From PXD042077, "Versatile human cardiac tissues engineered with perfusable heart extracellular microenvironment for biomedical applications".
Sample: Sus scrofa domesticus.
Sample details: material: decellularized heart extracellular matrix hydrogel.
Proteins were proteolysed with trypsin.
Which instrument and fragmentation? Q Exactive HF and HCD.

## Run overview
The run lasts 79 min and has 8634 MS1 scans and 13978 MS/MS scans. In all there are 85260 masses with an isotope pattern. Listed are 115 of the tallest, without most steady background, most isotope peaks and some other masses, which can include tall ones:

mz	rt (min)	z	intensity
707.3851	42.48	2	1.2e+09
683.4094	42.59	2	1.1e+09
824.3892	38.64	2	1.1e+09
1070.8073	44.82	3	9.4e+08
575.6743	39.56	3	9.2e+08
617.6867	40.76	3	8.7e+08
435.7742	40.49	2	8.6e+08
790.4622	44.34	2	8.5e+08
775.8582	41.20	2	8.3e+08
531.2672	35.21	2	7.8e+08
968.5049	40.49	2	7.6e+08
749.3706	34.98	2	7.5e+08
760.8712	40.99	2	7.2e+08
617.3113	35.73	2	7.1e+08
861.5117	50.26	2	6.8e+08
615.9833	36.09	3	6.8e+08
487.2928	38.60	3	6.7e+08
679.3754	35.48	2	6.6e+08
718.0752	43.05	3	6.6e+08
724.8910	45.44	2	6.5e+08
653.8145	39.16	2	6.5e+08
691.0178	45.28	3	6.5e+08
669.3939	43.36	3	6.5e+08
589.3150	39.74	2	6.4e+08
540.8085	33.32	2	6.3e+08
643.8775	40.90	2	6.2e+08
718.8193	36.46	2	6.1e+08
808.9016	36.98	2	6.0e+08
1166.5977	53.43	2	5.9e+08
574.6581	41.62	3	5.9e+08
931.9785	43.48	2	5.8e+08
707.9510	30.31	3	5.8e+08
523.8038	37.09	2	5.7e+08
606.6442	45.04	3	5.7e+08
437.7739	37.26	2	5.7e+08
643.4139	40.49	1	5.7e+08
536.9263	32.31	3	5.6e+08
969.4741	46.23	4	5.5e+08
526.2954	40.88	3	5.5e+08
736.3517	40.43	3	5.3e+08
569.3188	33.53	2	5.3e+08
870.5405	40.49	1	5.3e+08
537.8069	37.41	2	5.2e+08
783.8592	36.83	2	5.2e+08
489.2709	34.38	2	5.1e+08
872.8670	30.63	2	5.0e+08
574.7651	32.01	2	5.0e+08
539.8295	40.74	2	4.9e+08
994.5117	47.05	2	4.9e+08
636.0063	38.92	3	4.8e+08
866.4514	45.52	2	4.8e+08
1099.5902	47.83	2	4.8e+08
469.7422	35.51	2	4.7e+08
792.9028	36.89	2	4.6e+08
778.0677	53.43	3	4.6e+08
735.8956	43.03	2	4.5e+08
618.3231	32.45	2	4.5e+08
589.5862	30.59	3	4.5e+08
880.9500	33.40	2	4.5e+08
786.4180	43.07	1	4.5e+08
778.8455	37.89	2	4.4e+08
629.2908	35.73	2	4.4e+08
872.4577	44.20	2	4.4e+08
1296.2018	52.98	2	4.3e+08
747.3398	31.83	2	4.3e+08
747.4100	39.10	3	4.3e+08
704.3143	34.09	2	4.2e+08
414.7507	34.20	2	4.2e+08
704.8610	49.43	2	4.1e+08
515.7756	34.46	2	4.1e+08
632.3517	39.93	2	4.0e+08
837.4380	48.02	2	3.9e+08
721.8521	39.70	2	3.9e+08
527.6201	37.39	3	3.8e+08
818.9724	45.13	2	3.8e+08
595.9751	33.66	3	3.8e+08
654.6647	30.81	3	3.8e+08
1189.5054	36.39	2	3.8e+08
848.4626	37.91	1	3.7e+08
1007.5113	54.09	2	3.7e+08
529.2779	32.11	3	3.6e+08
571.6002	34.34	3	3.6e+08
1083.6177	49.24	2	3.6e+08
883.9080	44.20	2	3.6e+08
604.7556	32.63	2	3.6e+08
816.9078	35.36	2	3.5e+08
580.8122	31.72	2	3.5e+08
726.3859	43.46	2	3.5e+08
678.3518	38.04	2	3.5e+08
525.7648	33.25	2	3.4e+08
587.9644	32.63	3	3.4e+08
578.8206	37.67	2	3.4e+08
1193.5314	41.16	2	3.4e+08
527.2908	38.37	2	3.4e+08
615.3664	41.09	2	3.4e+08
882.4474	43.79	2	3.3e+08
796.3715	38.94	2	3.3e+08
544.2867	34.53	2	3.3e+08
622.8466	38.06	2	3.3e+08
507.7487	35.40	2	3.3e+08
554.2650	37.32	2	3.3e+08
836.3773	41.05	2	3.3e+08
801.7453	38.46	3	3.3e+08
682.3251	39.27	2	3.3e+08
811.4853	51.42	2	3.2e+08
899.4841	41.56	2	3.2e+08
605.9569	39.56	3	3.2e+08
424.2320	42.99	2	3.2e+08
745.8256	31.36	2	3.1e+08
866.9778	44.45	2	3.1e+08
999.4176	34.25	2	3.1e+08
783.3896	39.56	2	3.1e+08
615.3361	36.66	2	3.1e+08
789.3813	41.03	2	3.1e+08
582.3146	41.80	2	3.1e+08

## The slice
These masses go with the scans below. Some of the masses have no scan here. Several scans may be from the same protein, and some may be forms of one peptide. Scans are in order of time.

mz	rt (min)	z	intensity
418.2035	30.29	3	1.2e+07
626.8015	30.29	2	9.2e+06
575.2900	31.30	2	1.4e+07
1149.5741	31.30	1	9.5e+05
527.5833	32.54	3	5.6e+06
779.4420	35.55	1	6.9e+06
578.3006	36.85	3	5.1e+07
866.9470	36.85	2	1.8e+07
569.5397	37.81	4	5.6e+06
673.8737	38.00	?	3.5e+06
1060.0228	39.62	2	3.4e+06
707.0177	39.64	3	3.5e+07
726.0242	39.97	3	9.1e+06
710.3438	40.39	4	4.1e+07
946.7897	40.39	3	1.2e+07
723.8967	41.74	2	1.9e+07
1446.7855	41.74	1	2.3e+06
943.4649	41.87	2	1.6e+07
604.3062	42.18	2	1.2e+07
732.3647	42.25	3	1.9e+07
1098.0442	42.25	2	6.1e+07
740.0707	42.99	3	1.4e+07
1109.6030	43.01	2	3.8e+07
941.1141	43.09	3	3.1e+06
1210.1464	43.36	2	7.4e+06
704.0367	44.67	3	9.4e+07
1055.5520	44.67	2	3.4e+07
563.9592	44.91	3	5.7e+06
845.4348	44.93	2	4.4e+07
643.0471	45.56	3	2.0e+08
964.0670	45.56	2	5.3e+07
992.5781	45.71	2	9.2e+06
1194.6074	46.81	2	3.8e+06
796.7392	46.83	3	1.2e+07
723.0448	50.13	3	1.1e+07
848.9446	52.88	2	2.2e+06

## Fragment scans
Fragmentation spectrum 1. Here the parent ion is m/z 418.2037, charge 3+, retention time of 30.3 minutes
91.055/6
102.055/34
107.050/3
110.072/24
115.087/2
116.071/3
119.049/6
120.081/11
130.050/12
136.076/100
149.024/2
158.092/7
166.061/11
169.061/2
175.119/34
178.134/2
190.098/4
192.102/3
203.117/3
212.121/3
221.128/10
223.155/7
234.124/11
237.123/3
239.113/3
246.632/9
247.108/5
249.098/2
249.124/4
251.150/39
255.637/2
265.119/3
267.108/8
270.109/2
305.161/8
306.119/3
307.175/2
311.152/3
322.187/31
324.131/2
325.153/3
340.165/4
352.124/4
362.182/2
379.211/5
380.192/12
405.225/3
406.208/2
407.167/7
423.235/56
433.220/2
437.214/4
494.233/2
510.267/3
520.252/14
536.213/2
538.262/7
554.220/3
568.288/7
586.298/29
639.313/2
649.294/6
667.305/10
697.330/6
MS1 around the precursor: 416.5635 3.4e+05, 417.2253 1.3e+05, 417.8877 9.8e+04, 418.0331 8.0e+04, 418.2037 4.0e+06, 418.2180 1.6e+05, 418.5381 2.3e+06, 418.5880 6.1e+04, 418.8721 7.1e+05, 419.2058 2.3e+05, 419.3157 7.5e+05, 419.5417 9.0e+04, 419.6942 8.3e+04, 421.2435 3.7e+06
Candidate sequences:
#1 LHEGTEYTFR, probability 0.99
Annotation:
102.055: E immonium
110.072: H immonium
120.081: F immonium
136.076: Y immonium
158.092: y1-17
175.119: y1
203.117: y3-18^2
212.121: y3^2
221.128: internal-TF-28
223.155: a2
237.123: internal-YT-28
239.113: internal-HE-28
247.108: internal-YT-18
249.098: internal-HE-18
249.124: internal-TF
251.150: b2
265.119: internal-YT
267.108: internal-HE
305.161: y2-17
306.119: internal-HEG-18
322.187: y2
324.131: internal-HEG
325.153: b6-18^2
362.182: b3-18
380.192: b3
405.225: y3-18
406.208: y3-17
423.235: y3
437.214: b4
510.267: a5
520.252: b5-18
538.262: b5
568.288: y4-18
586.298: y4
639.313: a6
649.294: b6-18
667.305: b6
697.330: y5-18

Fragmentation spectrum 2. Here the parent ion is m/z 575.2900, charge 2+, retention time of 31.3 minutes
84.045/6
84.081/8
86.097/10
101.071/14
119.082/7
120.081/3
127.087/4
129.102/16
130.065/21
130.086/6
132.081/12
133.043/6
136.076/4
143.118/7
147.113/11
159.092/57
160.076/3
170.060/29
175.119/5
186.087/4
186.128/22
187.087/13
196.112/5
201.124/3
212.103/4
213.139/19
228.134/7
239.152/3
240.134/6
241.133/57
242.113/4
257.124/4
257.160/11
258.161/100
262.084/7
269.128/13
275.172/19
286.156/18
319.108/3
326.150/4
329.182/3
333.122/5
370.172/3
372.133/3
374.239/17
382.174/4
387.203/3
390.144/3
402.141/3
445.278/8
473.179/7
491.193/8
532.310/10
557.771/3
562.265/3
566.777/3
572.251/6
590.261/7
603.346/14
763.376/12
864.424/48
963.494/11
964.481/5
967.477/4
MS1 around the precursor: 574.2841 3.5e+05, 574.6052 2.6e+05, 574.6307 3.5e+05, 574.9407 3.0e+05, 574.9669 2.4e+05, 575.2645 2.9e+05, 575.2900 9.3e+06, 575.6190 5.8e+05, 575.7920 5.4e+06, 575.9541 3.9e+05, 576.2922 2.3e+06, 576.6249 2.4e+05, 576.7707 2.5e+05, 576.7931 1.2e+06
Candidate sequences:
#1 WVTC[+57.0215]ASAVQK, probability 0.99
Annotation:
84.045: Q-17 immonium
84.081: K-17 immonium
101.071: Q immonium
129.102: y1-18
130.086: y1-17
133.043: C(cam) immonium
147.113: y1
159.092: W immonium
201.124: internal-VT
228.134: internal-VQ
257.160: y2-18
258.161: a2
262.084: internal-TC[+57.0215]
275.172: y2
286.156: b2
319.108: internal-C[+57.0215]AS
329.182: internal-ASAV
333.122: internal-TC[+57.0215]A
374.239: y3
387.203: b3
390.144: internal-C[+57.0215]ASA
445.278: y4
532.310: y5
566.777: precursor-17^2
603.346: y6
763.376: y7
864.424: y8
963.494: y9

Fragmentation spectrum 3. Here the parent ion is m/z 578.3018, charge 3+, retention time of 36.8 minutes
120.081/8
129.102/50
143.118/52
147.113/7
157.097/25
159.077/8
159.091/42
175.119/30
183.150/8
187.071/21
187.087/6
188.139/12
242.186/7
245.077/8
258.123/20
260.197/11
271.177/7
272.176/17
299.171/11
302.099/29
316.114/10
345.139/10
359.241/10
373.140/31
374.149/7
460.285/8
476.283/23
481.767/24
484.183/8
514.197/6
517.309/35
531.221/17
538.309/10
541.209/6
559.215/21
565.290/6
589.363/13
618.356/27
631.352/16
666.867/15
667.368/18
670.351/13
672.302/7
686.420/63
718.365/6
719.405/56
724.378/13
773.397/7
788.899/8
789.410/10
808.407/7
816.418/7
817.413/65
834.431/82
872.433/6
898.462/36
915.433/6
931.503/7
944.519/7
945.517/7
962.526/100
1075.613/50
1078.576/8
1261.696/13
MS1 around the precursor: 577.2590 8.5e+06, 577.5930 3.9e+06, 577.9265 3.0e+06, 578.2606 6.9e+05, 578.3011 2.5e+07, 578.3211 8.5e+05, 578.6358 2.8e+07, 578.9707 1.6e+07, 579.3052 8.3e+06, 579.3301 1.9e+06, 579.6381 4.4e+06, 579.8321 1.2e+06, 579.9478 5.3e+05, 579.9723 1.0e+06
Candidate sequences:
#1 VGEDAWIKDTTGTALR, probability 0.99
Annotation:
129.102: a2
157.097: b2
159.077: internal-TG
159.091: W immonium
175.119: y1
187.071: internal-GE
242.186: internal-IK
245.077: internal-ED
258.123: internal-AW
271.177: y2-17
302.099: internal-GED
316.114: internal-EDA
359.241: y3
460.285: y4
481.767: y9^2
517.309: y5
538.309: y10^2
618.356: y6
631.352: y11^2
666.867: y12^2
667.368: y12^2 13C
719.405: y7
724.378: y13^2
788.899: y14^2
808.407: y15-18^2
816.418: y8-18
817.413: y15^2
834.431: y8
944.519: y9-18
945.517: y9-18 13C
962.526: y9
1075.613: y10
1261.696: y11

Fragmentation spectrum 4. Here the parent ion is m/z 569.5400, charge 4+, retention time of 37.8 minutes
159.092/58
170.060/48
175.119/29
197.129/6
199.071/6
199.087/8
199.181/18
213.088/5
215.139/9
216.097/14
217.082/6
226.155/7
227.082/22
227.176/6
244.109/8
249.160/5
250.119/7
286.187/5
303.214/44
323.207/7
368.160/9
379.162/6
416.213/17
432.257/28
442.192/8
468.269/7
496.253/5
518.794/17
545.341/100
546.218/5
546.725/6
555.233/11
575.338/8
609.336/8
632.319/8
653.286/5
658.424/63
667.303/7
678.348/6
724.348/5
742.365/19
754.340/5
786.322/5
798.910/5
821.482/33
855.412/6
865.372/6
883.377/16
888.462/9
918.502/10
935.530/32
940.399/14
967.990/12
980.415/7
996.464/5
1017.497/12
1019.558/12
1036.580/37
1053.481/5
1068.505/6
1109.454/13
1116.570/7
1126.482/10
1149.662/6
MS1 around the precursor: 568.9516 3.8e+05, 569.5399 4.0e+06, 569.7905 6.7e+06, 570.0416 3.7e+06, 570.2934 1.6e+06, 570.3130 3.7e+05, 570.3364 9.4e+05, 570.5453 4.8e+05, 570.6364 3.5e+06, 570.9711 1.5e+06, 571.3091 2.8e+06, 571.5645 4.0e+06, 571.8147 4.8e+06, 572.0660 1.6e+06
Candidate sequences:
#1 WGPPKDDGGSEITNYILEKR, probability 0.99
Annotation:
159.092: W immonium
175.119: y1
197.129: internal-IT-18
199.071: internal-SE-18
199.181: internal-IL-28
215.139: internal-IT
216.097: internal-TN
217.082: internal-SE
226.155: internal-PK
227.176: internal-IL
244.109: b2
286.187: y2-17
303.214: y2
323.207: internal-PPK
379.162: internal-TNY
432.257: y3
468.269: y7^2
518.794: y8^2
545.341: y4
555.233: b11-17^2
575.338: y9^2
658.424: y5
821.482: y6
918.502: y7-17
935.530: y7
967.990: y17^2
980.415: b10-17
1019.558: y8-17
1036.580: y8
1109.454: b11-17
1126.482: b11
1149.662: y9

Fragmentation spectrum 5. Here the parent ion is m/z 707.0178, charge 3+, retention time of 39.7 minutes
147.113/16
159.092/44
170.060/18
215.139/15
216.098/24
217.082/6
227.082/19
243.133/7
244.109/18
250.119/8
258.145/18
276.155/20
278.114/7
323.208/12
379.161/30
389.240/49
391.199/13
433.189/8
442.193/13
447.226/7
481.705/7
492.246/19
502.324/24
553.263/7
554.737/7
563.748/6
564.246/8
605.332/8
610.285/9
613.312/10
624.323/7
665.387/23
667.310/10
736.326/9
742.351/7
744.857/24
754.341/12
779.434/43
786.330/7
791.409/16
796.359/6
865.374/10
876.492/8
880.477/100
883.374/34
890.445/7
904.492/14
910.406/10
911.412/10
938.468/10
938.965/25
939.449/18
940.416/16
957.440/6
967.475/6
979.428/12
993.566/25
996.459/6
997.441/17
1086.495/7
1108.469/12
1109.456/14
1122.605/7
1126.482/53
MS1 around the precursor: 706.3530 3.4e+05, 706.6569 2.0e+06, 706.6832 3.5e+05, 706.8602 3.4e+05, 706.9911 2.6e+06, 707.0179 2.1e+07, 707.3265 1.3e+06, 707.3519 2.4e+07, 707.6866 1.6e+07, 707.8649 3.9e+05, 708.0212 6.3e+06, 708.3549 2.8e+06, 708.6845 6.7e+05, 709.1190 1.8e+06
Against scan 4, the neutral mass is about 156.10 Da lighter. Shared peaks include scan 4's b2 and b11. Moved by the same mass: that scan's y2 to 147.113 (y1 here), y3 to 276.155 (y2 here), y4 to 389.240 (y3 here), y5 to 502.324 (y4 here), y6 to 665.387 (y5 here).
Candidate sequences:
#1 WGPPKDDGGSEITNYILEK, probability 0.99
Annotation:
147.113: y1
159.092: W immonium
215.139: internal-IT
216.098: internal-TN
217.082: internal-SE
243.133: internal-EI
244.109: b2
250.119: internal-NY-28
258.145: y2-18
276.155: y2
278.114: internal-NY
323.208: internal-PPK
379.161: internal-TNY
389.240: y3
391.199: internal-NYI
492.246: internal-ITNY
502.324: y4
553.263: internal-PPKDD
554.737: b11-18^2
563.748: b11^2
564.246: b11^2 13C
605.332: y10^2
610.285: internal-PPKDDG
665.387: y5
779.434: y6
796.359: b7
880.477: y7
910.406: b9
911.412: b9 13C
938.468: y17^2
979.428: b10-18
993.566: y8
997.441: b10
1108.469: b11-18
1109.456: b11-17
1122.605: y9
1126.482: b11

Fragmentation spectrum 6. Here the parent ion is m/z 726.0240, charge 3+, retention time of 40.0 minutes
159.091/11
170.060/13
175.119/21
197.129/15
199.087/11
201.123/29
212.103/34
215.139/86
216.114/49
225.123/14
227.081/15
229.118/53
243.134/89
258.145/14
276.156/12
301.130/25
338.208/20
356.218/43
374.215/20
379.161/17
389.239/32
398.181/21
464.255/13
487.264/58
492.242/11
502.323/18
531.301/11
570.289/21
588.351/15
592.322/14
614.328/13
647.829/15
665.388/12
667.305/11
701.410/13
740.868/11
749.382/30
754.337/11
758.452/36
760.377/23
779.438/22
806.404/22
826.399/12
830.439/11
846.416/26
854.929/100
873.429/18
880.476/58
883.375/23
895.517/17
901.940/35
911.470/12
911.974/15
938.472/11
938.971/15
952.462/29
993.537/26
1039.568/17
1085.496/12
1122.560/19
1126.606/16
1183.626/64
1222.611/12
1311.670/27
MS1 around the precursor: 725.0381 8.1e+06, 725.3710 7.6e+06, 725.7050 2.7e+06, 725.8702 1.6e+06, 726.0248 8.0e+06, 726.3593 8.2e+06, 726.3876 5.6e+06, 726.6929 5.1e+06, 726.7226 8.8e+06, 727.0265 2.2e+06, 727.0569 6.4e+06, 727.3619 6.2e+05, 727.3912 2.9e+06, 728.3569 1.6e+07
Candidate sequences:
#1 [+57.0215]-WGPPKDDGGSEITNYILEK, probability 0.40
Annotation:
159.091: W immonium
216.114: a1
258.145: y2-18
276.156: y2
301.130: b2
389.239: y3
398.181: b3
502.323: y4
665.388: y5
779.438: y6
880.476: y7
938.472: y17^2
938.971: y17^2 13C

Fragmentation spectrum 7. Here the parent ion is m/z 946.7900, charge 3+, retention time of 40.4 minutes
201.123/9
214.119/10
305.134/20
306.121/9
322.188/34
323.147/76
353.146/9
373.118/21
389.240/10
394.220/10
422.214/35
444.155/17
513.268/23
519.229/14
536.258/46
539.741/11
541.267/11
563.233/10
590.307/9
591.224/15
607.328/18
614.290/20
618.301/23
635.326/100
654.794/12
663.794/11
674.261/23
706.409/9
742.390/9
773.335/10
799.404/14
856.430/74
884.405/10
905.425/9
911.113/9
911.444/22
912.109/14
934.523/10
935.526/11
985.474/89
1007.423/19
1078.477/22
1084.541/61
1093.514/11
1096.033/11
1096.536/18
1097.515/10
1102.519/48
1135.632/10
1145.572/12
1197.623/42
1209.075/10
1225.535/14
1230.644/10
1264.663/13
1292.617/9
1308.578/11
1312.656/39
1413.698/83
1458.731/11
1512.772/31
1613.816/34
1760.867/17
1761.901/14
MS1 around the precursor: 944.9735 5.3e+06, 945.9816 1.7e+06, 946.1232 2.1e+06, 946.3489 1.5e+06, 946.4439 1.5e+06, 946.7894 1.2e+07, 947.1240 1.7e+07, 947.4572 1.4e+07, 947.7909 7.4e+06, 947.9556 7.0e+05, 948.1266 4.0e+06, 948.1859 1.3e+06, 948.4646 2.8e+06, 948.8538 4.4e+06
Candidate sequences:
#1 ANHVNVPDC[+57.0215]AFTVTDLVEGGKYEFR, probability 0.99
Annotation:
201.123: internal-TV
214.119: internal-VN
305.134: b3-18
306.121: b3-17
322.188: y2
323.147: b3
373.118: internal-PDC[+57.0215]
394.220: a4
422.214: b4
444.155: internal-PDC[+57.0215]A
519.229: b5-17
536.258: b5
539.741: b10^2
590.307: y10-18^2
591.224: internal-PDC[+57.0215]AF
607.328: a6
614.290: y4
618.301: b6-17
635.326: b6
654.794: b12-18^2
663.794: b12^2
742.390: y5
799.404: y6
856.430: y7
985.474: y8
1078.477: b10
1084.541: y9
1093.514: y19-18^2
1102.519: y19^2
1197.623: y10
1209.075: y21^2
1225.535: b11
1308.578: b12-18
1312.656: y11
1413.698: y12
1512.772: y13
1613.816: y14
1760.867: y15

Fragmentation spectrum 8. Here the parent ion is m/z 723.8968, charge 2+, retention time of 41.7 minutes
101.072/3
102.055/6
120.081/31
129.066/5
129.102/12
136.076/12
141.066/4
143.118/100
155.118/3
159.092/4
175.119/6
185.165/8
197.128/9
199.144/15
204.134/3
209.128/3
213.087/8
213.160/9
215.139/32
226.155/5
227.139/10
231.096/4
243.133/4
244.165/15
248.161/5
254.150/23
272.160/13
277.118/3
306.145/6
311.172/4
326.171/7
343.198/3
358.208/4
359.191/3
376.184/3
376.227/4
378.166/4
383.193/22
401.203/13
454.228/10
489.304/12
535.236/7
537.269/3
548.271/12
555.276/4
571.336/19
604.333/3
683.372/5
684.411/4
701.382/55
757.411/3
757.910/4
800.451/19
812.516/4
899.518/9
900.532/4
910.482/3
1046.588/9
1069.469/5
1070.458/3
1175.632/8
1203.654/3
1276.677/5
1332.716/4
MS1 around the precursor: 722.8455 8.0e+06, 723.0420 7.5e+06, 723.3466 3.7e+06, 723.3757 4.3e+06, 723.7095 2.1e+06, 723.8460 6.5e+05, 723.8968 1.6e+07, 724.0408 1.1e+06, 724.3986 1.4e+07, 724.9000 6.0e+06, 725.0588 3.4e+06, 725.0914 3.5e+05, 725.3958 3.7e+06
Candidate sequences:
#1 [+57.0215]-ITEFVVPDLQTK, probability 0.90
Annotation:
101.072: Q immonium
102.055: E immonium
120.081: F immonium
129.102: y1-18
143.118: a1
197.128: internal-VP
199.144: internal-VV
213.087: internal-PD
231.096: internal-TE
244.165: a2
248.161: y2
254.150: b2-18
272.160: b2
277.118: internal-EF
326.171: internal-PDL
343.198: internal-LQT
358.208: y3-18
359.191: y3-17
376.184: internal-EFV
378.166: internal-TEF
383.193: b3-18
401.203: b3
454.228: internal-PDLQ
489.304: y4
548.271: b4
555.276: internal-PDLQT
604.333: y5
683.372: y6-18
701.382: y6
800.451: y7
899.518: y8
1046.588: y9
1175.632: y10
1276.677: y11

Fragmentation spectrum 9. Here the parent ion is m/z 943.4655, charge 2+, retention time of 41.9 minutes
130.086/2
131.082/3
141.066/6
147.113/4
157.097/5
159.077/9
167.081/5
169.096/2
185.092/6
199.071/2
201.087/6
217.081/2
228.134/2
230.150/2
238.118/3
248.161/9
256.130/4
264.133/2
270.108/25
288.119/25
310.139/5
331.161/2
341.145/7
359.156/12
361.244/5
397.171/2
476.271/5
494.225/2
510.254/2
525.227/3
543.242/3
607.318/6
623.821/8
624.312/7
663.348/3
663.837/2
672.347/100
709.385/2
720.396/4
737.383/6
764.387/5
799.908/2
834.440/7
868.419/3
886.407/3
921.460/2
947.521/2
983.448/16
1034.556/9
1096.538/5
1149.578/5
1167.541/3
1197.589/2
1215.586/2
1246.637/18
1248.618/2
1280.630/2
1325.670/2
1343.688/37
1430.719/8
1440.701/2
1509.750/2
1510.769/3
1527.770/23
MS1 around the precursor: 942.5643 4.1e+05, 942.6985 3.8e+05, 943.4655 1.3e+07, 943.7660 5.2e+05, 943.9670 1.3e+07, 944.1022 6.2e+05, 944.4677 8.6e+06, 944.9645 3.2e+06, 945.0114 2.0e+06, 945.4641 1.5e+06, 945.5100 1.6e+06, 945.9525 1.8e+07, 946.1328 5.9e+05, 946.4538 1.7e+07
Candidate sequences:
#1 ASEAPSPPDSLNIMDITK, probability 0.99
Annotation:
130.086: y1-17
131.082: a2
141.066: b2-18
147.113: y1
157.097: internal-PS-28
159.077: b2
167.081: internal-PS-18
169.096: internal-AP
185.092: internal-PS
199.071: internal-SE-18
201.087: internal-EA
217.081: internal-SE
228.134: internal-LN
230.150: y2-18
238.118: internal-APS-18
248.161: y2
256.130: internal-APS
270.108: b3-18
288.119: b3
310.139: internal-PPD
331.161: a4
341.145: b4-18
359.156: b4
361.244: y3
397.171: internal-SPPD
476.271: y4
494.225: internal-PSPPD
510.254: internal-PPDSL
525.227: b6-18
543.242: b6
607.318: y5
623.821: y11^2
663.348: y12-18^2
663.837: y12-17^2
672.347: y12^2
720.396: y6
764.387: y14^2
799.908: y15^2
834.440: y7
947.521: y8
1034.556: y9
1149.578: y10
1246.637: y11
1325.670: y12-18
1343.688: y12
1430.719: y13
1509.750: y14-18
1527.770: y14

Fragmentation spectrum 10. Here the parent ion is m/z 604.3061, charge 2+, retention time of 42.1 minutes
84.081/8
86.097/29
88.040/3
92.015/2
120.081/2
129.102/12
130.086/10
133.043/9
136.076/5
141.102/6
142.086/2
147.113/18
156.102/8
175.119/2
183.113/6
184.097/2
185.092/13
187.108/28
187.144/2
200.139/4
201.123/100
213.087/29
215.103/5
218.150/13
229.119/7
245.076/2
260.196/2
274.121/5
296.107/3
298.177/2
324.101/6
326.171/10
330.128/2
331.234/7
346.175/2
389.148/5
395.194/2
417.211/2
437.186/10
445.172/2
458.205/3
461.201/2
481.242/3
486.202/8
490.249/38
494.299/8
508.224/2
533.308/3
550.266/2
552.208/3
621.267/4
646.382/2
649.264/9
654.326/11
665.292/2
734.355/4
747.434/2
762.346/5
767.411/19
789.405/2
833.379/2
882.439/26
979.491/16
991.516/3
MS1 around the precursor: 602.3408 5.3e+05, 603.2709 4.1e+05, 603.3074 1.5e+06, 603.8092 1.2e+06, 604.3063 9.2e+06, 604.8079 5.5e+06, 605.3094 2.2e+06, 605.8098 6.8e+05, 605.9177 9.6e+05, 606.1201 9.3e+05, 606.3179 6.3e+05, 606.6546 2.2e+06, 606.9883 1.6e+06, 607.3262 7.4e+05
Candidate sequences:
#1 DIPDLC[+57.0215]YLAK, probability 0.99
Annotation:
84.081: K-17 immonium
86.097: L/I immonium
88.040: a1
129.102: y1-18
130.086: y1-17
133.043: C(cam) immonium
136.076: Y immonium
147.113: y1
185.092: internal-PD-28
200.139: y2-18
201.123: a2
213.087: internal-PD
218.150: y2
229.119: b2
274.121: internal-LC[+57.0215]
296.107: internal-C[+57.0215]Y-28
298.177: a3
324.101: internal-C[+57.0215]Y
326.171: b3
331.234: y3
389.148: internal-DLC[+57.0215]
437.186: internal-LC[+57.0215]Y
481.242: y8-18^2
486.202: internal-PDLC[+57.0215]
490.249: y8^2
494.299: y4
508.224: internal-C[+57.0215]YLA
550.266: internal-LC[+57.0215]YL
552.208: internal-DLC[+57.0215]Y
649.264: internal-PDLC[+57.0215]Y
654.326: y5
762.346: internal-PDLC[+57.0215]YL
767.411: y6
882.439: y7
979.491: y8

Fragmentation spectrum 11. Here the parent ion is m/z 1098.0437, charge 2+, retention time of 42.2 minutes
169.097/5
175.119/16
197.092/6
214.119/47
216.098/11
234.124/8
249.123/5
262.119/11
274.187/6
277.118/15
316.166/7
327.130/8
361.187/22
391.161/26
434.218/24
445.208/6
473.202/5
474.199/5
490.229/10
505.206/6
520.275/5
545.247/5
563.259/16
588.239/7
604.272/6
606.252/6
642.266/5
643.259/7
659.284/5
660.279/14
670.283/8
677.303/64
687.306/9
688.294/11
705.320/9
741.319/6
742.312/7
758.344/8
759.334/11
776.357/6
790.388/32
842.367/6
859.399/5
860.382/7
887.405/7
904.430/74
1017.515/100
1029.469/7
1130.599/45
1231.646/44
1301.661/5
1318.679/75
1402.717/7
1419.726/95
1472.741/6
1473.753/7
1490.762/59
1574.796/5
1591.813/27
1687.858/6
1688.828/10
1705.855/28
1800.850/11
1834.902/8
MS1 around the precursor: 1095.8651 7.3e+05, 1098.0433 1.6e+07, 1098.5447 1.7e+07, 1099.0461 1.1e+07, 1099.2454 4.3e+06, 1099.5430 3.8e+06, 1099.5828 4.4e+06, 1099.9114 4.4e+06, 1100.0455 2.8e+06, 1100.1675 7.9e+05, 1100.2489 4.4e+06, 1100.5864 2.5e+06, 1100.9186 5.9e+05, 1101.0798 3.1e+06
Candidate sequences:
#1 VNFENTATSTILNINEC[+57.0215]VR, probability 0.99
Annotation:
175.119: y1
197.092: b2-17
214.119: b2
216.098: internal-NT
234.124: internal-NF-28
249.123: internal-FE-28
262.119: internal-NF
274.187: y2
277.118: internal-FE
361.187: b3
391.161: internal-NFE
434.218: y3
473.202: b4-17
490.229: b4
505.206: internal-NFEN
545.247: y4-18
563.259: y4
604.272: b5
660.279: y5-17
677.303: y5
687.306: b6-18
688.294: b6-17
705.320: b6
758.344: b7-18
759.334: b7-17
776.357: b7
790.388: y6
859.399: b8-18
860.382: b8-17
887.405: y7-17
904.430: y7
1017.515: y8
1130.599: y9
1231.646: y10
1301.661: y11-17
1318.679: y11
1419.726: y12
1472.741: y13-18
1473.753: y13-18 13C
1490.762: y13
1574.796: y14-17
1591.813: y14
1687.858: y15-18
1688.828: y15-17
1705.855: y15
1834.902: y16

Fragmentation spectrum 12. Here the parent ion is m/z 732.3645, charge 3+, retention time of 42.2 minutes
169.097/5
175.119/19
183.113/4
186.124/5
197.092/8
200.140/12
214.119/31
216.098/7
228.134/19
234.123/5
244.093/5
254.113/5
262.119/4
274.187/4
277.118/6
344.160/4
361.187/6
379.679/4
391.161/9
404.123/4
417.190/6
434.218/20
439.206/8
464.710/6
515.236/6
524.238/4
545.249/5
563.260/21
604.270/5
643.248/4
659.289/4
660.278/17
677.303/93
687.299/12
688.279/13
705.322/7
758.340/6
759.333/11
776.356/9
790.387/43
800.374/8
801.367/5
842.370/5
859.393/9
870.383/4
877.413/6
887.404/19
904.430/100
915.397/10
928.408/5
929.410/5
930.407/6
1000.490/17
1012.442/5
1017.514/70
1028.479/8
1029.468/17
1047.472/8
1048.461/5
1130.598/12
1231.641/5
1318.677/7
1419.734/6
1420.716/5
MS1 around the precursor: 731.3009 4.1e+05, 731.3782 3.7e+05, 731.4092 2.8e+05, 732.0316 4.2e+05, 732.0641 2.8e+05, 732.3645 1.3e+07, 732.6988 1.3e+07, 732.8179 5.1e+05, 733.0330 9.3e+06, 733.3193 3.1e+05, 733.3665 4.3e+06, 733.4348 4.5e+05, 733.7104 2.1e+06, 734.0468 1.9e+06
The same neutral mass as scan 11, at another charge and at about the same time. Recurring here: that scan's y5, y6, y7, y8, y9, y10, y11 and y12.
Candidate sequences:
#1 VNFENTATSTILNINEC[+57.0215]VR, probability 0.99
Annotation:
175.119: y1
186.124: a2
197.092: b2-17
200.140: internal-LN-28
214.119: b2
216.098: internal-NT
228.134: internal-LN
234.123: internal-NF-28
244.093: internal-EN
262.119: internal-NF
274.187: y2
277.118: internal-FE
344.160: b3-17
361.187: b3
391.161: internal-NFE
404.123: internal-NEC[+57.0215]
417.190: y3-17
434.218: y3
545.249: y4-18
563.260: y4
604.270: b5
659.289: y5-18
660.278: y5-17
677.303: y5
705.322: b6
758.340: b7-18
759.333: b7-17
776.356: b7
790.387: y6
859.393: b8-18
887.404: y7-17
904.430: y7
1000.490: y8-17
1017.514: y8
1047.472: b10-18
1048.461: b10-17
1130.598: y9
1231.641: y10
1318.677: y11
1419.734: y12

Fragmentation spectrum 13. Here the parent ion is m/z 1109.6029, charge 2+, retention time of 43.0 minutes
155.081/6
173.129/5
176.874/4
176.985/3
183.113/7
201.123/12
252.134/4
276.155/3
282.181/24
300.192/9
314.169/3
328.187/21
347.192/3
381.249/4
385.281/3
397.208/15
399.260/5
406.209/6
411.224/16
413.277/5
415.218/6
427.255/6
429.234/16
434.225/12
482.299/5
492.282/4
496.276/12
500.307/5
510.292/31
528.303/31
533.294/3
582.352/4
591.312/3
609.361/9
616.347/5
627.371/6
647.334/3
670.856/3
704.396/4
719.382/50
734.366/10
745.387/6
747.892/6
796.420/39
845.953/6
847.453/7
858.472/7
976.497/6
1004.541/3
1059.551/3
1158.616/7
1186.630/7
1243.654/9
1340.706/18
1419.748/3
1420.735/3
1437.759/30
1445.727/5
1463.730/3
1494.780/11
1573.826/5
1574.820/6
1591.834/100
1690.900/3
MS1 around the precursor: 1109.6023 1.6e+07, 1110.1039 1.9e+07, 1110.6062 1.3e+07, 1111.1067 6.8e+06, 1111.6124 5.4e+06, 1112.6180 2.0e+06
Candidate sequences:
#1 VTVLDVPGPPGPIEISNVSAEK, probability 0.99
Annotation:
155.081: internal-PG
173.129: a2
183.113: b2-18
201.123: b2
252.134: internal-PGP
276.155: y2
282.181: b3-18
300.192: b3
328.187: internal-VLD
347.192: y3
385.281: a4
397.208: internal-GPIE
406.209: internal-PGPPG
413.277: b4
427.255: internal-VLDV
429.234: internal-TVLD
434.225: y4
500.307: a5
510.292: b5-18
528.303: b5
533.294: y5
591.312: internal-PPGPIE
609.361: b6-18
627.371: b6
647.334: y6
670.856: y13^2
719.382: y14^2
734.366: y7
747.892: y15^2
796.420: y16^2
845.953: y17^2
847.453: y8
976.497: y9
1186.630: y11
1243.654: y12
1340.706: y13
1419.748: y14-18
1420.735: y14-17
1437.759: y14
1494.780: y15
1573.826: y16-18
1574.820: y16-17
1591.834: y16
1690.900: y17

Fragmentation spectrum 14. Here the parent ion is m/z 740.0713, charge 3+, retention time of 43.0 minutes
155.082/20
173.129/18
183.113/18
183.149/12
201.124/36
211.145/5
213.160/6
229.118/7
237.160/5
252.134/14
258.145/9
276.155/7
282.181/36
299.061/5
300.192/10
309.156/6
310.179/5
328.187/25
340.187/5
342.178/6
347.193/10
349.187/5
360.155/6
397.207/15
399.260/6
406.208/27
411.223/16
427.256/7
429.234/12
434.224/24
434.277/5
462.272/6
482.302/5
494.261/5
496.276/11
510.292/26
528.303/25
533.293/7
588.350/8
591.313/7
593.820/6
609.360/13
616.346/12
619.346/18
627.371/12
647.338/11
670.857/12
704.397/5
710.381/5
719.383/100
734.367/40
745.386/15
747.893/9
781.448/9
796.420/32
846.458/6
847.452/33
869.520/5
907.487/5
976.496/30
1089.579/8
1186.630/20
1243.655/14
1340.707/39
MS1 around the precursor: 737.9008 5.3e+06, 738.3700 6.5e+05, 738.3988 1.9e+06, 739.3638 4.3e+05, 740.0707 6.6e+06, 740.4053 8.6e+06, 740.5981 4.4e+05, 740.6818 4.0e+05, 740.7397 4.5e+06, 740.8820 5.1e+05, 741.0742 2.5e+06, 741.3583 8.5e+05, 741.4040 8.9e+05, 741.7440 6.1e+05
Same neutral mass as scan 13, in a different charge state and at about the same time. Shared peaks include scan 13's y9, y11, y12, y13, y13^2, y14^2, y15^2 and y16^2.
Candidate sequences:
#1 VTVLDVPGPPGPIEISNVSAEK, probability 0.99
Annotation:
155.082: internal-PG
173.129: a2
183.113: b2-18
183.149: internal-PI-28
201.124: b2
211.145: internal-PI
213.160: internal-VL
229.118: internal-LD
252.134: internal-PGP
258.145: y2-18
276.155: y2
282.181: b3-18
300.192: b3
309.156: internal-GPPG
328.187: internal-VLD
340.187: internal-PIE
347.193: y3
349.187: internal-PGPP
397.207: internal-GPIE
406.208: internal-PGPPG
427.256: internal-VLDV
429.234: internal-TVLD
434.224: y4
462.272: internal-PPGPI
494.261: internal-PGPIE
510.292: b5-18
528.303: b5
533.293: y5
591.313: internal-PPGPIE
593.820: y11^2
609.360: b6-18
627.371: b6
647.338: y6
670.857: y13^2
710.381: y14-18^2
719.383: y14^2
734.367: y7
747.893: y15^2
781.448: b8
796.420: y16^2
847.452: y8
976.496: y9
1089.579: y10
1186.630: y11
1243.655: y12
1340.707: y13

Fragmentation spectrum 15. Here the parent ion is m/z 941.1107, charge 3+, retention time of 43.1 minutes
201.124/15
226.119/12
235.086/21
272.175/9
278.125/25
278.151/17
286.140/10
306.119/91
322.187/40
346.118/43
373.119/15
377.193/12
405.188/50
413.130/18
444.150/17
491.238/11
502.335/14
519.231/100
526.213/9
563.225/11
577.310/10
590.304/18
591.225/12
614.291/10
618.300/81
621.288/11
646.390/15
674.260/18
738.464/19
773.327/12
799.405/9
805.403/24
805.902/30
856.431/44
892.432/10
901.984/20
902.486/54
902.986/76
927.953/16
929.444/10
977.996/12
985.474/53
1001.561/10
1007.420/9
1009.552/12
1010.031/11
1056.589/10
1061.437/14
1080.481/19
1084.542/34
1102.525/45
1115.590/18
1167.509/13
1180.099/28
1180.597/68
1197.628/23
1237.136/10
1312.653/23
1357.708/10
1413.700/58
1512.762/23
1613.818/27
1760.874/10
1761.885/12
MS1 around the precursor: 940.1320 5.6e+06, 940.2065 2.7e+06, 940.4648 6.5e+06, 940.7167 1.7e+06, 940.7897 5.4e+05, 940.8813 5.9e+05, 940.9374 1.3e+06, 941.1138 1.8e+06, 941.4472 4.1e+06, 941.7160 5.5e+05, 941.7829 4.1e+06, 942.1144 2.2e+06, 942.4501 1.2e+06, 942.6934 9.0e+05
Compared with scan 7, the neutral mass is about 17.04 Da lighter. The peaks in common include scan 7's y9, y10, y11, y12, y13, y14, y15 and y19^2. Moved by the same mass: that scan's b5 to 519.231, b6 to 618.300, b10 to 1061.437.
Candidate sequences:
#1 AN[-17.0265]HVNVPDC[+57.0215]AFTVTDLVEGGKYEFR, probability 0.70
Annotation:
201.124: internal-TV
226.119: y3^2
278.125: a3
286.140: internal-VEG
306.119: b3
322.187: y2
373.119: internal-PDC[+57.0215]
377.193: a4
405.188: b4
491.238: a5
519.231: b5
590.304: a6
591.225: internal-PDC[+57.0215]AF
614.291: y4
618.300: b6
799.405: y6
856.431: y7
985.474: y8
1061.437: b10
1084.542: y9
1102.525: y19^2
1180.597: y10-17
1197.628: y10
1312.653: y11
1413.700: y12
1512.762: y13
1613.818: y14
1760.874: y15
1761.885: y15 13C

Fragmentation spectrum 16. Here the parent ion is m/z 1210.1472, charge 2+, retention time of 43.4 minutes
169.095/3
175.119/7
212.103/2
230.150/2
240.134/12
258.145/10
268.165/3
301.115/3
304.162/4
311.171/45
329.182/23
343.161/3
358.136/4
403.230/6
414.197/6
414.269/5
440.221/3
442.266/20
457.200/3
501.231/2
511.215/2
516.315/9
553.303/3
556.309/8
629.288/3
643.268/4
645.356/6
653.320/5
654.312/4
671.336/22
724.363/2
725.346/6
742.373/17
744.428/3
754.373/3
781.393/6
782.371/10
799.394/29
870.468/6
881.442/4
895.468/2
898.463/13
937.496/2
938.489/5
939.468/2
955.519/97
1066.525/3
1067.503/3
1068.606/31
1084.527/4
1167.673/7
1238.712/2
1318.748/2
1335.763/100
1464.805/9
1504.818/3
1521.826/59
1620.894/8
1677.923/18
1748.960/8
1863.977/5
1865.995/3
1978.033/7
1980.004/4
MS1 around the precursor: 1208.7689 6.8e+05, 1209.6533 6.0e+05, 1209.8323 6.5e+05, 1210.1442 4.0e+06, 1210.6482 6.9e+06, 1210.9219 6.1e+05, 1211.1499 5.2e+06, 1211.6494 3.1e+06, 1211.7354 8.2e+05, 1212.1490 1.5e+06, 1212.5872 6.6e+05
Candidate sequences:
#1 [+57.0215]-ISAINDAGVGEPAVIPNVEIVER, probability 0.30
Annotation:
175.119: y1
212.103: internal-PN
230.150: a2
240.134: b2-18
258.145: b2
268.165: internal-PAV
301.115: internal-NDA
304.162: y2
311.171: b3-18
329.182: b3
343.161: internal-IND
358.136: internal-NDAG
403.230: y3
414.197: internal-AIND
414.269: a4
442.266: b4
516.315: y4
556.309: b5
645.356: y5
653.320: b6-18
654.312: b6-17
671.336: b6
724.363: b7-18
725.346: b7-17
742.373: b7
744.428: y6
782.371: b8-17
799.394: b8
870.468: a9
881.442: b9-17
898.463: b9
938.489: y8-17
955.519: y8
1066.525: b11-18
1067.503: b11-17
1068.606: y9
1084.527: b11
1167.673: y10
1238.712: y11
1318.748: y12-17
1335.763: y12
1464.805: y13
1521.826: y14
1620.894: y15
1677.923: y16
1748.960: y17
1863.977: y18
1978.033: y19

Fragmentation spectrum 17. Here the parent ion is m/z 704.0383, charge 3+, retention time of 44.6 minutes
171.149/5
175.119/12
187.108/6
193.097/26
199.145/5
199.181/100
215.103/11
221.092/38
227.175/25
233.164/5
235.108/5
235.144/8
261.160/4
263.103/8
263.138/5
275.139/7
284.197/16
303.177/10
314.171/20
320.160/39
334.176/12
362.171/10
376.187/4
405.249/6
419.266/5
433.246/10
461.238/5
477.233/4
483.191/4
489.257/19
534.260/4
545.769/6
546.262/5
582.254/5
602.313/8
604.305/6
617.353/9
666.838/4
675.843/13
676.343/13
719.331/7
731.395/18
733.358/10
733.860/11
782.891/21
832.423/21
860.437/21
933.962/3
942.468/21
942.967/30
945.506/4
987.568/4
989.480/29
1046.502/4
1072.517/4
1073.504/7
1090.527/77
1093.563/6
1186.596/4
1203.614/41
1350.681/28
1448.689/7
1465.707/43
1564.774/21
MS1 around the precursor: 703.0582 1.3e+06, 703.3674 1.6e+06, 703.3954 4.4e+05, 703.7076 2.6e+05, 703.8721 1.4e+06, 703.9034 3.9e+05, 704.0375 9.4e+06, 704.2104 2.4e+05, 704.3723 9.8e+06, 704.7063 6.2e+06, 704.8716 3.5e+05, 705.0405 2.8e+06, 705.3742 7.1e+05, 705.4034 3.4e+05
Candidate sequences:
#1 IIGYVVDFLTEENKWQR, probability 0.99
Annotation:
171.149: internal-VV-28
175.119: y1
193.097: internal-GY-28
199.145: internal-VV
199.181: a2
221.092: internal-GY
227.175: b2
233.164: internal-FL-28
235.108: internal-DF-28
235.144: internal-YV-28
261.160: internal-FL
263.103: internal-DF
263.138: internal-YV
284.197: b3
303.177: y2
320.160: internal-GYV
334.176: internal-IGY
362.171: internal-VDF
376.187: internal-DFL
433.246: internal-IGYV
477.233: internal-YVVD
489.257: y3
545.769: y8^2
602.313: y9^2
617.353: y4
666.838: y10-18^2
675.843: y10^2
676.343: y10^2 13C
731.395: y5
733.358: y11^2
733.860: y11^2 13C
782.891: y12^2
832.423: y13^2
860.437: y6
933.962: y15-17^2
942.468: y15^2
942.967: y15^2 13C
989.480: y7
1072.517: y8-18
1073.504: y8-17
1090.527: y8
1203.614: y9
1350.681: y10
1448.689: y11-17
1465.707: y11
1564.774: y12
Probably co-isolated: DVVFLIDGSEGVR, 2+, precursor 703.37. Ions: b2 215.103, b3 314.171, b4 461.238, y6 604.305, y7 719.331, y9 945.506

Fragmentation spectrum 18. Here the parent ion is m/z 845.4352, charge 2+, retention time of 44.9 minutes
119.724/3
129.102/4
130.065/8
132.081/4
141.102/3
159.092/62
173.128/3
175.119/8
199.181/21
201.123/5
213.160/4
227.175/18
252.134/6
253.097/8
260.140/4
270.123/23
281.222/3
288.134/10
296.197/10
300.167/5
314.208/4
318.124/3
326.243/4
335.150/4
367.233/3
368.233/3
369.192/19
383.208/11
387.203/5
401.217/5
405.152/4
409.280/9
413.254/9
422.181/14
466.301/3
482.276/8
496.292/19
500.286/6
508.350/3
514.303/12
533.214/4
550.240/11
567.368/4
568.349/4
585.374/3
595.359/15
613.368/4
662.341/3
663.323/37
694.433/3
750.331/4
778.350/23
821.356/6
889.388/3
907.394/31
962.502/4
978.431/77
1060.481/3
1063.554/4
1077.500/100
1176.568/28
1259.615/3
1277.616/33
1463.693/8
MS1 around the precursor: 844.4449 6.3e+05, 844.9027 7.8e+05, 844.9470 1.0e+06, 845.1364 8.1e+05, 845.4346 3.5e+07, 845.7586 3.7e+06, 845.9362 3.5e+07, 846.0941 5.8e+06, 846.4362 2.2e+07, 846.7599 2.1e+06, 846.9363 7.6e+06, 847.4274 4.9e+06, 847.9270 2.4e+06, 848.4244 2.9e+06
Candidate sequences:
#1 LLWTVVAEDIQSC[+57.0215]R, probability 0.99
Annotation:
159.092: W immonium
173.128: internal-TV-28
175.119: y1
199.181: a2
201.123: internal-TV
227.175: b2
260.140: internal-WT-28
270.123: internal-WT-18
288.134: internal-WT
318.124: y2-17
335.150: y2
369.192: internal-WTV-18
383.208: internal-LWT-18
387.203: internal-WTV
401.217: internal-LWT
405.152: y3-17
413.254: b3
422.181: y3
496.292: b4-18
500.286: internal-LWTV
514.303: b4
533.214: y4-17
550.240: y4
585.374: a5
595.359: b5-18
613.368: b5
663.323: y5
694.433: b6-18
778.350: y6
889.388: y7-18
907.394: y7
978.431: y8
1060.481: y9-17
1077.500: y9
1176.568: y10
1259.615: y11-18
1277.616: y11
1463.693: y12

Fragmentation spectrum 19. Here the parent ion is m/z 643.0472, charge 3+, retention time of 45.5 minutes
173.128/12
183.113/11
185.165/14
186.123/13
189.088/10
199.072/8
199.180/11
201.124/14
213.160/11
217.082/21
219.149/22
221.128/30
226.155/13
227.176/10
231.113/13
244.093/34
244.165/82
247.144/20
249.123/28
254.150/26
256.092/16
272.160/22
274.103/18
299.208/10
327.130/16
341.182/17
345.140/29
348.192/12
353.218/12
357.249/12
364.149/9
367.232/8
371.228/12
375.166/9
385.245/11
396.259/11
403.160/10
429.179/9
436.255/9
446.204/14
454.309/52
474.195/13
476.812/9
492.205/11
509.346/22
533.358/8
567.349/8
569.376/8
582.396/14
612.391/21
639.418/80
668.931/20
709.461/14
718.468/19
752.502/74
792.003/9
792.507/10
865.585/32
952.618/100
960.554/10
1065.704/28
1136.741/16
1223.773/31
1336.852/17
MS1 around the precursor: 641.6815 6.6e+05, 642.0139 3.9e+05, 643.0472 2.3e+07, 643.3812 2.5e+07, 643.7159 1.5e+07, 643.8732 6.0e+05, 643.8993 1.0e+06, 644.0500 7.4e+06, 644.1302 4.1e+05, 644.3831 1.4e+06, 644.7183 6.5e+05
Candidate sequences:
#1 AGDTFVLSAISILGKPLPK, probability 0.99
Annotation:
173.128: internal-LS-28
183.113: internal-LS-18
185.165: internal-VL-28
186.123: internal-GK
189.088: internal-DT-28
199.072: internal-DT-18
199.180: internal-IL-28
201.124: internal-LS
213.160: internal-VL
217.082: internal-DT
219.149: internal-FV-28
221.128: internal-TF-28
226.155: y2-18
227.176: internal-IL
231.113: internal-TF-18
244.093: b3
244.165: y2
247.144: internal-FV
249.123: internal-TF
254.150: internal-LSA-18
256.092: internal-GDT-18
272.160: internal-LSA
274.103: internal-GDT
299.208: internal-LGK
327.130: b4-18
345.140: b4
348.192: internal-TFV
357.249: y3
364.149: internal-DTF
371.228: internal-VLSA
385.245: internal-LSAI
396.259: internal-LGKP
474.195: b5-18
476.812: y9^2
492.205: b5
533.358: y10^2
582.396: y5
612.391: y12^2
639.418: y6
668.931: y13^2
709.461: y14-18^2
718.468: y14^2
752.502: y7
792.003: y15^2
792.507: y15^2 13C
865.585: y8
952.618: y9
1065.704: y10
1136.741: y11
1223.773: y12
1336.852: y13

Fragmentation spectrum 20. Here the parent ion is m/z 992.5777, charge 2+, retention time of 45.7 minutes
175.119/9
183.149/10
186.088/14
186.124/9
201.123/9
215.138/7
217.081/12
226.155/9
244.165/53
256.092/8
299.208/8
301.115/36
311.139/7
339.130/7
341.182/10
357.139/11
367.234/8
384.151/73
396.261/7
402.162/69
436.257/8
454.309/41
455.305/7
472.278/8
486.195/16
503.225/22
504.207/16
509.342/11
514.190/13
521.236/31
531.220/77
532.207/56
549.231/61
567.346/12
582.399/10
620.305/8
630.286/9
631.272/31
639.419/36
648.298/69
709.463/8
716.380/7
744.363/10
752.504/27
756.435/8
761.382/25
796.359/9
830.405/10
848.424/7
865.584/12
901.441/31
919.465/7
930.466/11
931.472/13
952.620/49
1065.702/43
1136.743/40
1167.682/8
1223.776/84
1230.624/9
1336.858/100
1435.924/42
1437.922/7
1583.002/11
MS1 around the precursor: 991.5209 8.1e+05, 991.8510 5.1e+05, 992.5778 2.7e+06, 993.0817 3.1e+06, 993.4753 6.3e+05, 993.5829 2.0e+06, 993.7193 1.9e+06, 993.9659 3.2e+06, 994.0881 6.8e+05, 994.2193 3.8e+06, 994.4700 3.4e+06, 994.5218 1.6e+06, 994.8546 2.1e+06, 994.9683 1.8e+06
Relative to scan 19, this peptide measures about 57.02 Da heavier. Recurring here: that scan's y6, y7, y8, y9, y10, y11, y12 and y13. Shifted by that mass: that scan's b3 to 301.115, b4 to 402.162, b5 to 549.231.
Candidate sequences:
#1 [+57.0215]-AGDTFVLSAISILGKPLPK, probability 0.70
Annotation:
186.088: b2
186.124: internal-GK
201.123: internal-LS
217.081: internal-DT
226.155: y2-18
244.165: y2
299.208: internal-LGK
301.115: b3
384.151: b4-18
396.261: internal-LGKP
402.162: b4
454.309: y4
521.236: a5
531.220: b5-18
549.231: b5
582.399: y5
620.305: a6
630.286: b6-18
639.419: y6
648.298: b6
709.463: y14-18^2
752.504: y7
761.382: b7
830.405: b8-18
848.424: b8
865.584: y8
901.441: b9-18
952.620: y9
1065.702: y10
1136.743: y11
1223.776: y12
1336.858: y13
1435.924: y14
1583.002: y15

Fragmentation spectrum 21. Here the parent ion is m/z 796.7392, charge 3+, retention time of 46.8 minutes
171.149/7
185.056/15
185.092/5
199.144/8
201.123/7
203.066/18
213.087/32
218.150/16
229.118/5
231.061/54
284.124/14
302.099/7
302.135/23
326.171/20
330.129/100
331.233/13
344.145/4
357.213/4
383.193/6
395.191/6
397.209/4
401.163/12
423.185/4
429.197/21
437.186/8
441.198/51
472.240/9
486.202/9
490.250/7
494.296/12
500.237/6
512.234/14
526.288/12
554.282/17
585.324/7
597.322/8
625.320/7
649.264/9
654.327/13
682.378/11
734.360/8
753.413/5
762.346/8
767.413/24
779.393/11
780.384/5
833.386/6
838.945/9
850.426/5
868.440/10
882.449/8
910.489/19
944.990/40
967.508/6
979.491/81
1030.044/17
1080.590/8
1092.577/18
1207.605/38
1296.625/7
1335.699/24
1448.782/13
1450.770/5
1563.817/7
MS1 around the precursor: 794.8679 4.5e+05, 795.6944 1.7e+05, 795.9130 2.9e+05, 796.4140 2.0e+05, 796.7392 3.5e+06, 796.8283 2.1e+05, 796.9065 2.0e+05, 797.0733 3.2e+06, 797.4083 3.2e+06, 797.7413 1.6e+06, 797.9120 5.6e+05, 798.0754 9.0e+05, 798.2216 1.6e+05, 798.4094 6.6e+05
Relative to scan 10, this peptide measures about 1180.60 Da heavier. Recurring here: that scan's y2, y3, y4, y5, y6, y8 and y8^2.
Candidate sequences:
#1 DDVVAPDLDLKDIPDLC[+57.0215]YLAK, probability 0.99
Annotation:
171.149: internal-VV-28
185.092: internal-PD-28
199.144: internal-VV
201.123: y2-17
203.066: a2
213.087: internal-PD
218.150: y2
229.118: internal-DL
231.061: b2
284.124: internal-APD
302.135: a3
326.171: internal-PDL
330.129: b3
331.233: y3
344.145: internal-DLD
357.213: internal-DLK
383.193: internal-VAPD
397.209: internal-APDL
429.197: b4
437.186: internal-LC[+57.0215]Y
441.198: internal-PDLD
472.240: a5
486.202: internal-PDLC[+57.0215]
490.250: y8^2
494.296: y4
500.237: b5
554.282: internal-PDLDL
649.264: internal-PDLC[+57.0215]Y
654.327: y5
682.378: internal-PDLDLK
762.346: internal-PDLC[+57.0215]YL
767.413: y6
838.945: y14^2
944.990: y16^2
979.491: y8
1030.044: y18^2
1092.577: y9
1207.605: y10
1296.625: b12
1335.699: y11
1448.782: y12
1563.817: y13

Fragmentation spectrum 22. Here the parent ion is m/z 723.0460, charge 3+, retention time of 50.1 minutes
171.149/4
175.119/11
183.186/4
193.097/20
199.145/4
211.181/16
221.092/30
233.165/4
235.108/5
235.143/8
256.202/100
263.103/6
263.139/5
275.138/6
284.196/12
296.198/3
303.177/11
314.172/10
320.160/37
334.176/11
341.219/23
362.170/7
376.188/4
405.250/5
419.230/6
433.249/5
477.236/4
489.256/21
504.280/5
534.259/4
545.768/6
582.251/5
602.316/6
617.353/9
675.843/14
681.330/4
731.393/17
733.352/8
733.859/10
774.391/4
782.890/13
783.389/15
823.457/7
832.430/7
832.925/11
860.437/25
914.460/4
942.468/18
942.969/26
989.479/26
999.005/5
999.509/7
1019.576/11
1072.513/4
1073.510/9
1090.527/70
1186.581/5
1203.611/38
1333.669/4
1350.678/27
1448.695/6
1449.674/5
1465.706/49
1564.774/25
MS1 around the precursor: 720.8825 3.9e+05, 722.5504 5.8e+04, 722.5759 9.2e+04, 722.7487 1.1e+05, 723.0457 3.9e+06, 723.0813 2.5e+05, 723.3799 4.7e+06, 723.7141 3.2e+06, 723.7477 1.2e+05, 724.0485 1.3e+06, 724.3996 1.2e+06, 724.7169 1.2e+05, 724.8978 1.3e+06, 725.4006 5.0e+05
Against scan 17, the neutral mass is about 57.02 Da heavier. Recurring here: that scan's y10, y10^2, y11, y11^2, y12, y12^2, y13^2 and y15^2. Shifted by that mass: scan 17's b2 to 284.196, b3 to 341.219.
Candidate sequences:
#1 [+57.0215]-IIGYVVDFLTEENKWQR, probability 0.80
Annotation:
171.149: internal-VV-28
175.119: y1
193.097: internal-GY-28
199.145: internal-VV
221.092: internal-GY
235.108: internal-DF-28
235.143: internal-YV-28
256.202: a2
263.103: internal-DF
263.139: internal-YV
284.196: b2
303.177: y2
314.172: internal-VVD
320.160: internal-GYV
334.176: internal-IGY
341.219: b3
362.170: internal-VDF
376.188: internal-DFL
419.230: internal-GYVV
477.236: internal-YVVD
489.256: y3
504.280: b4
545.768: y8^2
617.353: y4
675.843: y10^2
731.393: y5
733.352: y11^2
733.859: y11^2 13C
782.890: y12^2
783.389: y12^2 13C
832.430: y13^2
832.925: y13^2 13C
860.437: y6
942.468: y15^2
942.969: y15^2 13C
989.479: y7
999.005: y16^2
999.509: y16^2 13C
1072.513: y8-18
1073.510: y8-17
1090.527: y8
1186.581: y9-17
1203.611: y9
1350.678: y10
1465.706: y11
1564.774: y12

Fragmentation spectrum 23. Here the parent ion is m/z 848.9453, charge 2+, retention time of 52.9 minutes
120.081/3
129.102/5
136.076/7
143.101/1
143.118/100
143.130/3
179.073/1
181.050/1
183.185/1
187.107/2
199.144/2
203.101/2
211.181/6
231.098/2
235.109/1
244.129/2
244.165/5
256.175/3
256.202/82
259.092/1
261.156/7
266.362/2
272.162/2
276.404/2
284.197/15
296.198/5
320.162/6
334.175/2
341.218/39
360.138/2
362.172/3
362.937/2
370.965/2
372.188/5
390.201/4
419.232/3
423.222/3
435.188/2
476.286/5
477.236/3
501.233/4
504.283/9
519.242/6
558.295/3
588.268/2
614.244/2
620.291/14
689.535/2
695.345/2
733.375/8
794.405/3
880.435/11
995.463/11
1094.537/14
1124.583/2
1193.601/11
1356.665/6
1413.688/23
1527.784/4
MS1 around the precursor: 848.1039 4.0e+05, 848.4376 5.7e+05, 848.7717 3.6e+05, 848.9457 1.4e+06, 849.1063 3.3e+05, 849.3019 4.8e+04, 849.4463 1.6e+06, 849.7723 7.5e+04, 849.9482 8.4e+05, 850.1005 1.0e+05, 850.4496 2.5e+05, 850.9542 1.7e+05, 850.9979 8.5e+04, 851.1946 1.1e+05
Candidate sequences:
#1 [+57.0215]-IIGYVVDFLTEENK, probability 0.70
Annotation:
120.081: F immonium
129.102: y1-18
136.076: Y immonium
143.118: a1
199.144: internal-VV
203.101: internal-TE-28
231.098: internal-TE
244.129: y2-17
256.202: a2
259.092: internal-EE
261.156: y2
284.197: b2
320.162: internal-GYV
334.175: internal-IGY
341.218: b3
360.138: internal-TEE
362.172: internal-VDF
372.188: y3-18
390.201: y3
419.232: internal-GYVV
476.286: a4
477.236: internal-YVVD
501.233: y4-18
504.283: b4
519.242: y4
620.291: y5
733.375: y6
880.435: y7
995.463: y8
1094.537: y9
1193.601: y10
1356.665: y11
1413.688: y12

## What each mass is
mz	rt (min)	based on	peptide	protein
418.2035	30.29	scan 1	LHEGTEYTFR	Titin (A0A8D0P1X1)
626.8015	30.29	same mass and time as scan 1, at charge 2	LHEGTEYTFR	Titin (A0A8D0P1X1)
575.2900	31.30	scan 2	WVTC[+57.0215]ASAVQK	Titin (A0A8D0P1X1)
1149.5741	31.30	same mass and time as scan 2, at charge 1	WVTC[+57.0215]ASAVQK	Titin (A0A8D0P1X1)
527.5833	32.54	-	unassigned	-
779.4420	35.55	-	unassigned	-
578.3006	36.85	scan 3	VGEDAWIKDTTGTALR	Titin (A0A8D0P1X1)
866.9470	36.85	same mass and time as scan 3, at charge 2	VGEDAWIKDTTGTALR	Titin (A0A8D0P1X1)
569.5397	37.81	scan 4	WGPPKDDGGSEITNYILEKR	Titin (A0A8D0P1X1)
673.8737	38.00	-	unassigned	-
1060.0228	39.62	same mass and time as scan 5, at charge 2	WGPPKDDGGSEITNYILEK	Titin (A0A8D0P1X1)
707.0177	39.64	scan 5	WGPPKDDGGSEITNYILEK	Titin (A0A8D0P1X1)
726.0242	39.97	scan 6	[+57.0215]-WGPPKDDGGSEITNYILEK (only a guess)	Titin (A0A8D0P1X1), if the peptide is right
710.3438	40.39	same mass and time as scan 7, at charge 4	ANHVNVPDC[+57.0215]AFTVTDLVEGGKYEFR	Titin (A0A8D0P1X1)
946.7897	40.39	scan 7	ANHVNVPDC[+57.0215]AFTVTDLVEGGKYEFR	Titin (A0A8D0P1X1)
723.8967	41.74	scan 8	[+57.0215]-ITEFVVPDLQTK	Titin (A0A8D0P1X1)
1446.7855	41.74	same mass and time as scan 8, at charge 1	[+57.0215]-ITEFVVPDLQTK	Titin (A0A8D0P1X1)
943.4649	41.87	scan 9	ASEAPSPPDSLNIMDITK	Titin (A0A8D0P1X1)
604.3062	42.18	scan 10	DIPDLC[+57.0215]YLAK	Titin (A0A8D0P1X1)
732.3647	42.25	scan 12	VNFENTATSTILNINEC[+57.0215]VR	Titin (A0A8D0P1X1)
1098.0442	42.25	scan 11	VNFENTATSTILNINEC[+57.0215]VR	Titin (A0A8D0P1X1)
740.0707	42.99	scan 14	VTVLDVPGPPGPIEISNVSAEK	Titin (A0A8D0P1X1)
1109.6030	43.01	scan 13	VTVLDVPGPPGPIEISNVSAEK	Titin (A0A8D0P1X1)
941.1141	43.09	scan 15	AN[-17.0265]HVNVPDC[+57.0215]AFTVTDLVEGGKYEFR (uncertain)	Titin (A0A8D0P1X1), if the peptide is right
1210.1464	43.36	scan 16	[+57.0215]-ISAINDAGVGEPAVIPNVEIVER (only a guess)	Titin (A0A8D0P1X1), if the peptide is right
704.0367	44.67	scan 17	IIGYVVDFLTEENKWQR	Titin (A0A8D0P1X1)
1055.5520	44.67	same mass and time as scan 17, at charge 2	IIGYVVDFLTEENKWQR	Titin (A0A8D0P1X1)
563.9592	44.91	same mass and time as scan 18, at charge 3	LLWTVVAEDIQSC[+57.0215]R	Titin (A0A8D0P1X1)
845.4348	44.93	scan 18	LLWTVVAEDIQSC[+57.0215]R	Titin (A0A8D0P1X1)
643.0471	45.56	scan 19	AGDTFVLSAISILGKPLPK	Titin (A0A8D0P1X1)
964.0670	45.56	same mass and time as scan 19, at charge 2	AGDTFVLSAISILGKPLPK	Titin (A0A8D0P1X1)
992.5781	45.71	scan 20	[+57.0215]-AGDTFVLSAISILGKPLPK (uncertain)	Titin (A0A8D0P1X1), if the peptide is right
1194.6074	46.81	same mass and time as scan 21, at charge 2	DDVVAPDLDLKDIPDLC[+57.0215]YLAK	Titin (A0A8D0P1X1)
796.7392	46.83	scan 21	DDVVAPDLDLKDIPDLC[+57.0215]YLAK	Titin (A0A8D0P1X1)
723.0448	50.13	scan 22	[+57.0215]-IIGYVVDFLTEENKWQR (uncertain)	Titin (A0A8D0P1X1), if the peptide is right
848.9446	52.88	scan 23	[+57.0215]-IIGYVVDFLTEENK (uncertain)	Titin (A0A8D0P1X1), if the peptide is right

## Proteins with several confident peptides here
- Scans 1, 2, 3, 4, 5, 7, 8, 9, 10, 11, 12, 13, 14, 17, 18, 19 and 21: 15 peptides of Titin (A0A8D0P1X1). These scans cover residues 13523-13539, 13583-13603, 13705-13724, 13731-13740, 13748-13757, 13931-13955, 14000-14018, 14075-14096, 14125-14138, 14322-14349, 14569-14586 and 14720-14738 of its 27034 residues. Scans 6, 15, 16, 20, 22 and 23 may belong here too.